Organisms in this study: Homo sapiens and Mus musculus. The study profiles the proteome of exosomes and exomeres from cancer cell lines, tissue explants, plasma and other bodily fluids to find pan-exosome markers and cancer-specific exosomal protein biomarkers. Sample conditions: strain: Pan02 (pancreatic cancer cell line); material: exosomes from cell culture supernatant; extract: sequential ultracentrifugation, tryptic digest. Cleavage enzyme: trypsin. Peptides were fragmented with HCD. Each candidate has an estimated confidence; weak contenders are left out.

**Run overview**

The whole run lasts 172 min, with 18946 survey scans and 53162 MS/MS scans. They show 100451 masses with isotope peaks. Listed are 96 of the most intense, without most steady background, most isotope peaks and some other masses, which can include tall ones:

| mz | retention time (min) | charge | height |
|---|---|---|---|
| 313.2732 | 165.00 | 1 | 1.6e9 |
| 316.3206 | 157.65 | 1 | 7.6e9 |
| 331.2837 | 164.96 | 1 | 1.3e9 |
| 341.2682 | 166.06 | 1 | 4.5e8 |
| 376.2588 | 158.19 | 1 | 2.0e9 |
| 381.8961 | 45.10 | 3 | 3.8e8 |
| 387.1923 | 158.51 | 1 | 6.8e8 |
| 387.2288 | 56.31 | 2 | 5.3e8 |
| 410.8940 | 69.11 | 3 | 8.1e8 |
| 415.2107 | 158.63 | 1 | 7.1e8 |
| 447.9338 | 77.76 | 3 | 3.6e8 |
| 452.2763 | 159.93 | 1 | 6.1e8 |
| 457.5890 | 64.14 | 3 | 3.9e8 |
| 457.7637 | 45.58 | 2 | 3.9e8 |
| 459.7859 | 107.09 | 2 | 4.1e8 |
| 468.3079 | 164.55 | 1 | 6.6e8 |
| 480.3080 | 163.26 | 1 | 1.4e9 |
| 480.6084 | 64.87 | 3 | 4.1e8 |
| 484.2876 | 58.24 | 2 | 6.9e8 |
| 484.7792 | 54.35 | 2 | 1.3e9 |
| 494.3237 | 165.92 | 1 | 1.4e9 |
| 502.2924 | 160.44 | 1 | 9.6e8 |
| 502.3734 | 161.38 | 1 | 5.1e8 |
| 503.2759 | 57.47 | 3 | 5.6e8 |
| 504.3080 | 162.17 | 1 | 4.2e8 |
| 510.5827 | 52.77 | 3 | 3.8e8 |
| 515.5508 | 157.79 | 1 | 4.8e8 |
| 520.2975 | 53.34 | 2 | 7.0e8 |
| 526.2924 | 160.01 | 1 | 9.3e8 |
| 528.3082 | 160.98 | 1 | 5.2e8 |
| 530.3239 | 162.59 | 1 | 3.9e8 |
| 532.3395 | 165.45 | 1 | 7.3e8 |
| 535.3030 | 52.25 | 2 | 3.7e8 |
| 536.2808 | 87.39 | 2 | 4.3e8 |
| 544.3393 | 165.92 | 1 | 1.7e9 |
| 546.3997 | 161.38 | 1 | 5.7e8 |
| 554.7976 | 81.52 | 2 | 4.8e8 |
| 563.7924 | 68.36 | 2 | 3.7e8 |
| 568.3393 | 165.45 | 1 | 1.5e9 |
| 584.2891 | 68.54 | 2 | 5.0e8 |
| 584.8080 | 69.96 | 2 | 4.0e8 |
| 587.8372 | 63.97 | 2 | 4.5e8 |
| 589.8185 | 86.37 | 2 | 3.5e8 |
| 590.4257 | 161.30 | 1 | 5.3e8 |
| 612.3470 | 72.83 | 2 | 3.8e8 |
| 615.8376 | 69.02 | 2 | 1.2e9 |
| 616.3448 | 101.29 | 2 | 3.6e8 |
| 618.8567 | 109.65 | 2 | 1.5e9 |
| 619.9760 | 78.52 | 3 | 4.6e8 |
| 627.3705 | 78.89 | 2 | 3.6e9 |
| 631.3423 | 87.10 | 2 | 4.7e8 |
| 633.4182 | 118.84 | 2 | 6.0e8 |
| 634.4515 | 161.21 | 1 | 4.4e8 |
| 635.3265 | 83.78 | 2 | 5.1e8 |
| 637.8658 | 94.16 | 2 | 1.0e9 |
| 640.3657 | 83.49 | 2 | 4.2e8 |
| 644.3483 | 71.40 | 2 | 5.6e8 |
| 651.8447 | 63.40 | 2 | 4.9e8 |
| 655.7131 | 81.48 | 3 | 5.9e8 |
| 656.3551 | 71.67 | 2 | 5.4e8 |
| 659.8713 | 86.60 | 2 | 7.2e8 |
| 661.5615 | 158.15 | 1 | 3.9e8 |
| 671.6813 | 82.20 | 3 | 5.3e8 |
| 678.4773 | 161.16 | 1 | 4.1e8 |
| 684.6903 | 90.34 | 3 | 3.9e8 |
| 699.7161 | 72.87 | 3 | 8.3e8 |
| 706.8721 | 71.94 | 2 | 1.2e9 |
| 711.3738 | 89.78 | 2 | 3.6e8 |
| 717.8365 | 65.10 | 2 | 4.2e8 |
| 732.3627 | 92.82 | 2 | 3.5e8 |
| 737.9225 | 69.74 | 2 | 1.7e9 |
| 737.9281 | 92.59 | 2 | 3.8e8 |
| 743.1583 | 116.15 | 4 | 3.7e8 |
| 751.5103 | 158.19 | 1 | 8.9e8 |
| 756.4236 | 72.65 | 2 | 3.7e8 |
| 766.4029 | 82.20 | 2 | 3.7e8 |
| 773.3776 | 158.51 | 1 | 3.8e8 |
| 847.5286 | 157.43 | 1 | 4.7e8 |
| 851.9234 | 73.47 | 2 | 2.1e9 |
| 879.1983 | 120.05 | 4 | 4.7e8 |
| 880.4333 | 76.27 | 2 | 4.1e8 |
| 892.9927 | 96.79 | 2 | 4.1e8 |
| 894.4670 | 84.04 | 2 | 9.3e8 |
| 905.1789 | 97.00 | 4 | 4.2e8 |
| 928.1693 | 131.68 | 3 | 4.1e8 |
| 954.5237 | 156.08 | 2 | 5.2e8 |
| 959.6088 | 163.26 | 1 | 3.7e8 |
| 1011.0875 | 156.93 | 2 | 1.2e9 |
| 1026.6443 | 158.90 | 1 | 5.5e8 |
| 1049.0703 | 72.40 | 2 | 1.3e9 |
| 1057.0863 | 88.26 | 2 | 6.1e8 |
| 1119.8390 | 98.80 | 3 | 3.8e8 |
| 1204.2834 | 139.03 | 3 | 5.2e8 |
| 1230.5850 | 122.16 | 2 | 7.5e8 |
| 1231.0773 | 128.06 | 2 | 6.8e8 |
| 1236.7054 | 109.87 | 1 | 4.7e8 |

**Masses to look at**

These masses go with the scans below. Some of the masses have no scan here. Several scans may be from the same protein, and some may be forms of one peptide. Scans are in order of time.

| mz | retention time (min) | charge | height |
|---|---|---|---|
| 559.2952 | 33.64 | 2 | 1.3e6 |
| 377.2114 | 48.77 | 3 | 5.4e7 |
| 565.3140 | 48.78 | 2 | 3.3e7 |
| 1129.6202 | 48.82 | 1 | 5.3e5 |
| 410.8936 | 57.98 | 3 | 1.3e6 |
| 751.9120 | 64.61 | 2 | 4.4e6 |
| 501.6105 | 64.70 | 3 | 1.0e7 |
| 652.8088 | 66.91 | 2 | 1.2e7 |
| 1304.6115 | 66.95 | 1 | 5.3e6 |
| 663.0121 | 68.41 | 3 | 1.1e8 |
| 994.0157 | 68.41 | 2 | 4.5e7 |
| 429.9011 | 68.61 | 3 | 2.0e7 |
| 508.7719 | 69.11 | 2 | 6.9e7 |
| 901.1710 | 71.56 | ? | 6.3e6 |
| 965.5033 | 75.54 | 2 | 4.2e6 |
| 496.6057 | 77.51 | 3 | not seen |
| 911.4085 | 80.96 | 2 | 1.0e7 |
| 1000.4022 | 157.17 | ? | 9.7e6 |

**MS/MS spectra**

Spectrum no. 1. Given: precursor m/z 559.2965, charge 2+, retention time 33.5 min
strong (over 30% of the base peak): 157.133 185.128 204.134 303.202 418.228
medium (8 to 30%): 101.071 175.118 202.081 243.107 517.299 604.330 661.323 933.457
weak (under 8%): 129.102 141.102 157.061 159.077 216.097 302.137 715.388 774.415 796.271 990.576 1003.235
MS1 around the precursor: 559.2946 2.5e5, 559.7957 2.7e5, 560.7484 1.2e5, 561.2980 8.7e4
Fragment ions:
y2 +GK 204.134
y3 +V 303.202
y4 +D 418.228
y5 +V 517.299
y6 +S 604.330
y9 +SNQ 933.457
b2 +IA 185.128
y1-18 129.102
a2 157.133
int(AS) 159.077
int(SN) 202.081
int(QS) 216.097
int(NQ) 243.107
int(SVD) 302.137
immonium Q 101.071
Assignment: IASNQSVDVGK (prob. 99%)
Source protein: a variant or close relative of Gag-Pol polyprotein (A0A240FAT1)

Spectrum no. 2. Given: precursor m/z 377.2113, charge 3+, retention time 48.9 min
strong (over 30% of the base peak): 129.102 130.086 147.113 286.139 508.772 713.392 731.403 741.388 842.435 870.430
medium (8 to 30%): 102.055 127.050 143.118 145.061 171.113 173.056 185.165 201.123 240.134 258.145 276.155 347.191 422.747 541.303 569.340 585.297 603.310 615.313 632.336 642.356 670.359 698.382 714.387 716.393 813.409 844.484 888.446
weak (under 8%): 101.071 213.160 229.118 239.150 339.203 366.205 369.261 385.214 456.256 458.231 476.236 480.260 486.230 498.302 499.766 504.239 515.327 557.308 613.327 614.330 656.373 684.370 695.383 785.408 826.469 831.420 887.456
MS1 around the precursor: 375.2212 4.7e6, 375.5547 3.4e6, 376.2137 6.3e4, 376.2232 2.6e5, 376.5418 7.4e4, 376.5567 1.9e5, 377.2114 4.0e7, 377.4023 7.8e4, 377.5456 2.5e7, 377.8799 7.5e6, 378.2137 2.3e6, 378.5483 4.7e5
Fragment ions:
y1 +K 147.113
y2 +E 276.155
y3 +A 347.191
y4 +E 476.236
y5 +R 632.336
y6 +V 731.403
y6^2 366.205
y7 +L 844.484
y7^2 422.747
y8^2 +D 480.260
y9^2 +G 508.772
b2 +LG 171.113
b3 +D 286.139
y1-18 129.102
y1-17 130.086
y5-18 614.330
y5-17 615.313
y6-18 713.392
y7-18 826.469
y9-18^2 499.766
a2 143.118
a3 258.145
int(GD-28) 145.061
int(GD) 173.056
int(LV-28) 185.165
int(DL-28) 201.123
int(LV) 213.160
int(DL) 229.118
int(LVR) 369.261
int(VREA) 456.256
int(REAE) 486.230
int(LVRE) 498.302
immonium E 102.055
Assignment: LGDLVREAEK (prob. 99%)
Source protein: a variant or close relative of Gag-Pol polyprotein (A0A240FAT1)

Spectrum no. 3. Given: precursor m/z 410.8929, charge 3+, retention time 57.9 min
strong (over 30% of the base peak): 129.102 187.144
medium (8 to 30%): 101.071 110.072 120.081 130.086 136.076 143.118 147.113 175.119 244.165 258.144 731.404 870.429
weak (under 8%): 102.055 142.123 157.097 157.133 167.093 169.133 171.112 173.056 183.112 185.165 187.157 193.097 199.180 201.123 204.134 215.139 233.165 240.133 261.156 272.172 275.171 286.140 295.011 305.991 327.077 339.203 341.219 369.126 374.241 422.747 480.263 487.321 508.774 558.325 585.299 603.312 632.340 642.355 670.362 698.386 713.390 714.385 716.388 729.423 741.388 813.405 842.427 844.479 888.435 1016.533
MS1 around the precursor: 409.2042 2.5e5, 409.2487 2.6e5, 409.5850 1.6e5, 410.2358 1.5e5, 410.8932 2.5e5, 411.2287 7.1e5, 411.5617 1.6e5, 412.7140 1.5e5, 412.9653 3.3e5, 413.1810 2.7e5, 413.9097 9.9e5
Compared with scan 2, this peptide measures about 101.04 Da heavier. Shared peaks include scan 2's y1, y5, y6, y7, y7^2, y8^2 and y9^2.
Fragment ions:
y1 +K 147.113
y5 632.340
y6 +V 731.404
y7 +L 844.479
y7^2 422.747
y8^2 +D 480.263
y9 +G 1016.533
y9^2 508.774
b2 +TL 215.139
y1-18 129.102
y1-17 130.086
y2-18 258.144
y6-18 713.390
y6-17 714.385
a2 187.144
a3 244.165
int(LG-28) 143.118
int(LG) 171.112
int(GD) 173.056
int(LGD) 286.140
immonium E 102.055
Assignment: TLGDLVREAEK (prob. 99%)
Source protein: a variant or close relative of Gag-Pol polyprotein (A0A240FAT1)

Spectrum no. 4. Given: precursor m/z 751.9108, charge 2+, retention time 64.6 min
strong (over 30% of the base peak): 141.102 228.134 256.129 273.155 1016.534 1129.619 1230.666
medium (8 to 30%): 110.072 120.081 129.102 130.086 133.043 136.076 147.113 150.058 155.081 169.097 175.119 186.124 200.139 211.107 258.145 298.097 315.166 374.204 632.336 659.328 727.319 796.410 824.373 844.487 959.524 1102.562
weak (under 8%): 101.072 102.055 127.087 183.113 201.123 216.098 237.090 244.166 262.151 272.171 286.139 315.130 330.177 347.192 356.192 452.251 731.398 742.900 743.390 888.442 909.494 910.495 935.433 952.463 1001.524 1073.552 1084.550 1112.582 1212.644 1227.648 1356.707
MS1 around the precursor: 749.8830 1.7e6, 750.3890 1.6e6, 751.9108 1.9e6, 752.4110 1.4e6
Compared with scan 3, the neutral mass is about 272.15 Da heavier. The peaks in common include scan 3's y1, y5, y6, y7 and y9.
Fragment ions:
y1 +K 147.113
y3 +AE 347.192
y5 +RE 632.336
y6 +V 731.398
y7 +L 844.487
y8 +D 959.524
y9 +G 1016.534
y10 +L 1129.619
y11 +T 1230.666
b2 +SK[Carbamidomethyl] 273.155
b3 +T 374.204
b6 +LGD 659.328
b12 1356.707
y1-18 129.102
y1-17 130.086
y2-18 258.145
y10-17 1112.582
y11-18 1212.644
b2-17 256.129
b3-18 356.192
prec-18^2 742.900
prec-17^2 743.390
int(LGD) 286.139
immonium E 102.055
Assignment: SK[Carbamidomethyl]TLGDLVREAEK (prob. 55%); [Carbamidomethyl]-SKTLGDLVREAEK (prob. 15%)
Source protein: a variant or close relative of Gag-Pol polyprotein (A0A240FAT1), if the peptide is right

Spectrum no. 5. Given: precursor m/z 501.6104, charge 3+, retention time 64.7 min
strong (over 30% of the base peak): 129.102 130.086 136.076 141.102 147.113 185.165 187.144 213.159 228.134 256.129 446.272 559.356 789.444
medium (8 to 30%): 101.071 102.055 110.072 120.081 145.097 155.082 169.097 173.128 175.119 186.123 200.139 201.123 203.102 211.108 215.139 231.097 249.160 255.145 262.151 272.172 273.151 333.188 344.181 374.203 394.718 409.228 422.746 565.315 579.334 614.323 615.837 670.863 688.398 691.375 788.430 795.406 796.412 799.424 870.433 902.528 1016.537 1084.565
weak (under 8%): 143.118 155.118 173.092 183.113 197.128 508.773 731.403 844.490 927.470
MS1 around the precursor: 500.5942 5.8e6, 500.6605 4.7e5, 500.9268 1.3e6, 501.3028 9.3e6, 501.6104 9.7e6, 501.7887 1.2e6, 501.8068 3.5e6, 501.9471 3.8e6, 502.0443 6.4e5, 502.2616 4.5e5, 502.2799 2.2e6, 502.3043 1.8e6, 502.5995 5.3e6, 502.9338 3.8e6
Fragment ions:
y1 +K 147.113
y6 731.403
y7 +L 844.490
y7^2 422.746
y9 +GD 1016.537
y9^2 508.773
y10^2 +L 565.315
y11^2 +T 615.837
b3 +[Carbamidomethyl]-SKT 374.203
y1-18 129.102
y1-17 130.086
y5-18 614.323
b2-18 255.145
b2-17 256.129
immonium E 102.055
Assignment: [Carbamidomethyl]-SKTLGDLVREAEK (prob. 40%); SK[Carbamidomethyl]TLGDLVREAEK (prob. 35%)
Source protein: a variant or close relative of Gag-Pol polyprotein (A0A240FAT1), if the peptide is right

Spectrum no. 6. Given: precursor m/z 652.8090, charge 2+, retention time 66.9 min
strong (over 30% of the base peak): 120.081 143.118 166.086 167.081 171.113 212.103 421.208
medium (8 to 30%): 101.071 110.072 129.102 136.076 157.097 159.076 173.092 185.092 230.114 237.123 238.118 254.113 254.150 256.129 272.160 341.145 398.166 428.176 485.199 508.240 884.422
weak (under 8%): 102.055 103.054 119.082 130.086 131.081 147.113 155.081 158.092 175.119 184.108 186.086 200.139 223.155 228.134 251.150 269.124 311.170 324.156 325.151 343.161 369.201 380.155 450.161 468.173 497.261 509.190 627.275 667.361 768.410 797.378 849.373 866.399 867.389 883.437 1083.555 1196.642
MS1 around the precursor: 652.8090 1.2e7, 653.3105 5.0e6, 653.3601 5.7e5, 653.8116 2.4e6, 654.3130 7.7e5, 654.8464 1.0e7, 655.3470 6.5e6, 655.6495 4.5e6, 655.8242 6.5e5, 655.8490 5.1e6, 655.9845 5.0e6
Fragment ions:
y1 +F 166.086
y2 +A 237.123
y3 +S 324.156
y4 +P 421.208
y5 +S 508.240
b2 +GI 171.113
b3 +T 272.160
b8 797.378
b3-18 254.150
b9-18 866.399
b9-17 867.389
a2 143.118
int(SA-28) 131.081
int(GP) 155.081
int(SP-28) 157.097
int(QG-28) 158.092
int(SA) 159.076
int(SP-18) 167.081
int(PN-28) 184.108
int(SP) 185.092
int(QG) 186.086
int(PN) 212.103
int(TQ) 230.114
int(PSA-18) 238.118
int(PSA) 256.129
int(GPN) 269.124
int(PNE) 341.145
int(SPSA) 343.161
int(GPNE) 398.166
int(PNES) 428.176
immonium Q 101.071
immonium E 102.055
immonium F 120.081
Assignment: GITQGPNESPSAF (prob. 99%)
Source protein: a variant or close relative of Gag-Pol polyprotein (A0A240FAT1)

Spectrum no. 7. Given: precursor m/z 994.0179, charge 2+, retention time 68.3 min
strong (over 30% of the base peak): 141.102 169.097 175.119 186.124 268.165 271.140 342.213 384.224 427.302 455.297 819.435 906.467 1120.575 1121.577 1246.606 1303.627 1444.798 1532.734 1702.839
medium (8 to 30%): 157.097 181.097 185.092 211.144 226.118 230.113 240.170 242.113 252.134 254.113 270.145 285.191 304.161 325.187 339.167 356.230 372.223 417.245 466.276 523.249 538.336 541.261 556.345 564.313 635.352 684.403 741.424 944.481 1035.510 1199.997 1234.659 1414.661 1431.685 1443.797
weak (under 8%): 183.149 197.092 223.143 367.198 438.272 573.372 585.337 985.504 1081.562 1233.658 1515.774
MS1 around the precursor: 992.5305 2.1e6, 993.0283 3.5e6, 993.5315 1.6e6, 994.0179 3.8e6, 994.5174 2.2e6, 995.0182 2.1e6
Fragment ions:
y1 +R 175.119
y2 +E 304.161
y3 +L 417.245
y4 +F 564.313
y5 +A 635.352
y7 +PS 819.435
y8 +S 906.467
y9 +E 1035.510
y11 +PN 1246.606
y12 +G 1303.627
y13 +Q 1431.685
y14 +T 1532.734
y16 +GI 1702.839
b1 +[Carbamidomethyl]-V 157.097
b2 +K 285.191
b3 +G 342.213
b4 +I 455.297
b5 +T 556.345
b6 +Q 684.403
b7 +G 741.424
b10 +PNE 1081.562
y13-17 1414.661
b2-17 268.165
b3-17 325.187
b4-17 438.272
b5-18 538.336
a4 427.302
prec-17^2 985.504
int(SP) 185.092
int(KG) 186.124
int(TQ) 230.113
Assignment: [Carbamidomethyl]-VKGITQGPNESPSAFLER (prob. 65%); VK[Carbamidomethyl]GITQGPNESPSAFLER (prob. 5%)
Source protein: a variant or close relative of Gag-Pol polyprotein (A0A240FAT1), if the peptide is right

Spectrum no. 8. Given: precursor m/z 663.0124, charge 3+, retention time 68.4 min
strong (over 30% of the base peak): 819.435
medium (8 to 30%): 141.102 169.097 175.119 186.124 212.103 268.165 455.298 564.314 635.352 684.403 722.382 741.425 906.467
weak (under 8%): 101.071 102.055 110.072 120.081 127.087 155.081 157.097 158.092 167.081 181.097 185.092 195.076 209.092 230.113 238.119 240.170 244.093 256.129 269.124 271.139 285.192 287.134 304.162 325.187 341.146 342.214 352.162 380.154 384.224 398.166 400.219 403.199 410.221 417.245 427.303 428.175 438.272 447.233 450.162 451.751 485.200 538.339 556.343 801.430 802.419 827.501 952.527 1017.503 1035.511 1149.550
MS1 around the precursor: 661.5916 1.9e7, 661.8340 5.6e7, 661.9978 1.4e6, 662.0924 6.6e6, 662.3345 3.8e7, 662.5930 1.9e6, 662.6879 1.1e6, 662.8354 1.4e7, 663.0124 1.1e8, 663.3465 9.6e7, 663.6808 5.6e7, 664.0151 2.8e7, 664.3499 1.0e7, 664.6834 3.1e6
Fragment ions:
y1 +R 175.119
y2 +E 304.162
y3 +L 417.245
y4 +F 564.314
y5 +A 635.352
y6 +S 722.382
y7 +P 819.435
y7^2 410.221
y8 +S 906.467
y9 +E 1035.511
y10 +N 1149.550
b1 +[Carbamidomethyl]-V 157.097
b2 +K 285.192
b3 +G 342.214
b4 +I 455.298
b5 +T 556.343
b6 +Q 684.403
b7 +G 741.425
b9 +PN 952.527
y1-17 158.092
y2-17 287.134
y3-17 400.219
y7-18 801.430
y9-18 1017.503
b2-17 268.165
b3-17 325.187
b4-17 438.272
b5-18 538.339
a4 427.303
int(GP-28) 127.087
int(GP) 155.081
int(SP-18) 167.081
int(SP) 185.092
int(KG) 186.124
int(PN) 212.103
int(TQ) 230.113
int(PSA-18) 238.119
int(NE) 244.093
int(PSA) 256.129
int(GPN) 269.124
int(PNE) 341.146
int(GPNE) 398.166
int(PSAF) 403.199
int(PNES) 428.175
immonium Q 101.071
immonium E 102.055
immonium F 120.081
Assignment: [Carbamidomethyl]-VKGITQGPNESPSAFLER (prob. 90%)
Source protein: a variant or close relative of Gag-Pol polyprotein (A0A240FAT1)

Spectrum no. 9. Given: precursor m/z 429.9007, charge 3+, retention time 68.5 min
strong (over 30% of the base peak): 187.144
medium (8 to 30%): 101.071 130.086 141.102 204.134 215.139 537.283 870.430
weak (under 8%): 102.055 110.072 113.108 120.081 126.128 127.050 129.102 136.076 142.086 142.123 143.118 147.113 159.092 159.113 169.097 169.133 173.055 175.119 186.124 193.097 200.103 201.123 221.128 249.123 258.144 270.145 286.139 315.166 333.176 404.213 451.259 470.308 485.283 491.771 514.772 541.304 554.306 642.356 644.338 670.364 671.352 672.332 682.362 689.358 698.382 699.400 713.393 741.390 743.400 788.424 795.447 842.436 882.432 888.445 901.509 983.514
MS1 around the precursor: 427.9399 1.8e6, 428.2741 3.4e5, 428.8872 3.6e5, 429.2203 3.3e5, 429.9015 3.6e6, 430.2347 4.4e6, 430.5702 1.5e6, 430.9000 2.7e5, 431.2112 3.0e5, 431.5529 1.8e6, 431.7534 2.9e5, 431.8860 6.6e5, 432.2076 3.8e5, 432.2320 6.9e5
Compared with scan 3, the neutral mass is about 57.02 Da heavier. Recurring here: scan 3's b2 and y1. Moved by the same mass, divided by the ion's charge: scan 3's y5 to 689.358, y6 to 788.424, y7 to 901.509, y7^2 to 451.259, y9^2 to 537.283.
Fragment ions:
y1 +K 147.113
y2 +E[Carbamidomethyl] 333.176
y3 +A 404.213
y5 +RE 689.358
y6 +V 788.424
y7 +L 901.509
y7^2 451.259
y9^2 +GD 537.283
b2 +TL 215.139
y1-18 129.102
y1-17 130.086
y2-18 315.166
y5-18 671.352
y5-17 672.332
a2 187.144
int(GD) 173.055
int(LGD) 286.139
immonium E 102.055
Assignment: TLGDLVREAE[Carbamidomethyl]K (prob. 70%); TLGDLVREAEK[Carbamidomethyl] (prob. 5%)
Source protein: a variant or close relative of Gag-Pol polyprotein (A0A240FAT1), if the peptide is right

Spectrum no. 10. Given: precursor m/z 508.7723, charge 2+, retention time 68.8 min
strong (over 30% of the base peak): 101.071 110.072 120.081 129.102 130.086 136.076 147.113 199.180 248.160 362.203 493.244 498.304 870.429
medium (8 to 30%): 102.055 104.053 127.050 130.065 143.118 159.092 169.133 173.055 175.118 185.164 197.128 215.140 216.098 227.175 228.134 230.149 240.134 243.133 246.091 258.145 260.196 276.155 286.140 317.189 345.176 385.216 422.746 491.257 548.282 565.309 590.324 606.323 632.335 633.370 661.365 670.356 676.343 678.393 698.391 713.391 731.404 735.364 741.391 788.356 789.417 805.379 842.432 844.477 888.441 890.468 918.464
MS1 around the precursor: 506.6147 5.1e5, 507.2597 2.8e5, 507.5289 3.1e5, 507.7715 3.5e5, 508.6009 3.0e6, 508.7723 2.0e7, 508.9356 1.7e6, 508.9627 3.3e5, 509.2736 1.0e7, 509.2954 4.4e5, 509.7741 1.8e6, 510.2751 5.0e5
Relative to scan 2, the neutral mass is about 113.08 Da lighter. The peaks in common include scan 2's y1, y2, y5, y6, y7 and y7^2. Shifted by that mass: that scan's b3 to 173.055 (b2 here).
Fragment ions:
y1 +K 147.113
y2 +E 276.155
y5 +REA 632.335
y6 +V 731.404
y7 +L 844.477
y7^2 422.746
b2 +GD 173.055
b3 +L 286.140
b6 +VRE 670.356
b7 +A 741.391
b8 +E 870.429
y1-18 129.102
y1-17 130.086
y6-18 713.391
a3 258.145
a8 842.432
int(VRE) 385.216
int(LVRE) 498.304
immonium E 102.055
Assignment: GDLVREAEK (prob. 99%)
Source protein: a variant or close relative of Gag-Pol polyprotein (A0A240FAT1)

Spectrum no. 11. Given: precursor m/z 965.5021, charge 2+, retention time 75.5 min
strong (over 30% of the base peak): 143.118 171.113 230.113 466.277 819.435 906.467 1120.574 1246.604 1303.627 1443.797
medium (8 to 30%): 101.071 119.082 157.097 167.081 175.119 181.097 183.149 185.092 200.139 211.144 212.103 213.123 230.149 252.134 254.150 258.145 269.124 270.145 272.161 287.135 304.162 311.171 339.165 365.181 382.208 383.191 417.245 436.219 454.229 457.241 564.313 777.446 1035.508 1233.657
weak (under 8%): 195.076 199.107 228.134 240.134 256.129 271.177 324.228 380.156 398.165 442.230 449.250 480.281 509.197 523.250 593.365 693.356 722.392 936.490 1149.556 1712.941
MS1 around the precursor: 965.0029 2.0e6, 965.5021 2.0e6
Relative to scan 8, this peptide measures about 57.03 Da lighter. Shared peaks include that scan's y1, y2, y3, y4, y7, y8, y9 and y10.
Fragment ions:
y1 +R 175.119
y2 +E 304.162
y3 +L 417.245
y4 +F 564.313
y7 +PSA 819.435
y8 +S 906.467
y9 +E 1035.508
y10 +N 1149.556
y11 +P 1246.604
y12 +G 1303.627
y2-17 287.135
b2-17 211.144
int(GIT-18) 254.150
int(PSA) 256.129
int(GPN) 269.124
int(GIT) 272.161
int(GPNE) 398.165
immonium Q 101.071
Assignment: VKGITQGPNESPSAFLER (prob. 99%)
Source protein: a variant or close relative of Gag-Pol polyprotein (A0A240FAT1)

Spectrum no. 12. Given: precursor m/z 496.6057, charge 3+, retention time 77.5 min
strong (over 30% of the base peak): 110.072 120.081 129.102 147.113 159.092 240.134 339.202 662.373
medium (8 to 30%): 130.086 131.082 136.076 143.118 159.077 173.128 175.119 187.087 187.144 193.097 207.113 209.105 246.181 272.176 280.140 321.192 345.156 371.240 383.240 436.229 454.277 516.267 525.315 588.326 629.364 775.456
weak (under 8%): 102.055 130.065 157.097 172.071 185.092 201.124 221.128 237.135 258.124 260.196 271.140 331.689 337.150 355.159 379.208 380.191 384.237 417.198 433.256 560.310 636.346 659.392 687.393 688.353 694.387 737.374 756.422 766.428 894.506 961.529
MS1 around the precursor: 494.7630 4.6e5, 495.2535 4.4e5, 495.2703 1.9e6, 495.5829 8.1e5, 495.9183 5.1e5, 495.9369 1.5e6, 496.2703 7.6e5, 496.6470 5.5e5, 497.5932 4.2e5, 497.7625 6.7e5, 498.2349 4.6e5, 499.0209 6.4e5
Fragment ions:
y1 +K 147.113
y2 +V 246.181
y3 +H 383.240
y4 +A 454.277
y5 +A 525.315
y6 +H 662.373
y6^2 331.689
y7 +I 775.456
y8 +W 961.529
y1-18 129.102
y1-17 130.086
int(HAA) 280.140
int(AAHV) 379.208
int(HAAH) 417.198
immonium H 110.072
immonium W 159.092
Assignment: VDGIAAWIHAAHVK (prob. 90%)
Source protein: a variant or close relative of Gag-Pol polyprotein (A0A240FAT1)

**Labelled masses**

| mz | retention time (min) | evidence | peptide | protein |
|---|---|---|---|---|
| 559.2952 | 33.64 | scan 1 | IASNQSVDVGK | a variant or close relative of Gag-Pol polyprotein (A0A240FAT1) |
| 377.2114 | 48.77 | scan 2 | LGDLVREAEK | a variant or close relative of Gag-Pol polyprotein (A0A240FAT1) |
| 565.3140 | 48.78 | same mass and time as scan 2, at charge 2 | LGDLVREAEK | a variant or close relative of Gag-Pol polyprotein (A0A240FAT1) |
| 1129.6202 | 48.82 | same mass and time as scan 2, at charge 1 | LGDLVREAEK | a variant or close relative of Gag-Pol polyprotein (A0A240FAT1) |
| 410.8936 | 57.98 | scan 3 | TLGDLVREAEK | a variant or close relative of Gag-Pol polyprotein (A0A240FAT1) |
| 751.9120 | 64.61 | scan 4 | SK[Carbamidomethyl]TLGDLVREAEK (uncertain) | a variant or close relative of Gag-Pol polyprotein (A0A240FAT1), if the peptide is right |
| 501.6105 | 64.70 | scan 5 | [Carbamidomethyl]-SKTLGDLVREAEK (only a guess) | a variant or close relative of Gag-Pol polyprotein (A0A240FAT1), if the peptide is right |
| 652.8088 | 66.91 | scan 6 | GITQGPNESPSAF | a variant or close relative of Gag-Pol polyprotein (A0A240FAT1) |
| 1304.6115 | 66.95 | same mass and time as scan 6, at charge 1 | GITQGPNESPSAF | a variant or close relative of Gag-Pol polyprotein (A0A240FAT1) |
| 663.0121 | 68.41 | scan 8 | [Carbamidomethyl]-VKGITQGPNESPSAFLER | a variant or close relative of Gag-Pol polyprotein (A0A240FAT1) |
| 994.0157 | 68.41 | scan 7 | [Carbamidomethyl]-VKGITQGPNESPSAFLER (uncertain) | a variant or close relative of Gag-Pol polyprotein (A0A240FAT1), if the peptide is right |
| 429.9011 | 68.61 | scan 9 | TLGDLVREAE[Carbamidomethyl]K (uncertain) | a variant or close relative of Gag-Pol polyprotein (A0A240FAT1), if the peptide is right |
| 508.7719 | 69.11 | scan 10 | GDLVREAEK | a variant or close relative of Gag-Pol polyprotein (A0A240FAT1) |
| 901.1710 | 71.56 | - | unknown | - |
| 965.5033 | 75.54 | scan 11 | VKGITQGPNESPSAFLER | a variant or close relative of Gag-Pol polyprotein (A0A240FAT1) |
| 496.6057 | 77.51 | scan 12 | VDGIAAWIHAAHVK | a variant or close relative of Gag-Pol polyprotein (A0A240FAT1) |
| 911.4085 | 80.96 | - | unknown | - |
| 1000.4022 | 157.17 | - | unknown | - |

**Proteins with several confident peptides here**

- Scans 1, 2, 3, 6, 8, 10, 11 and 12: 7 peptides of Gag-Pol polyprotein (A0A240FAT1) or of its close relatives. Scans 4, 5, 7 and 9 may belong here too.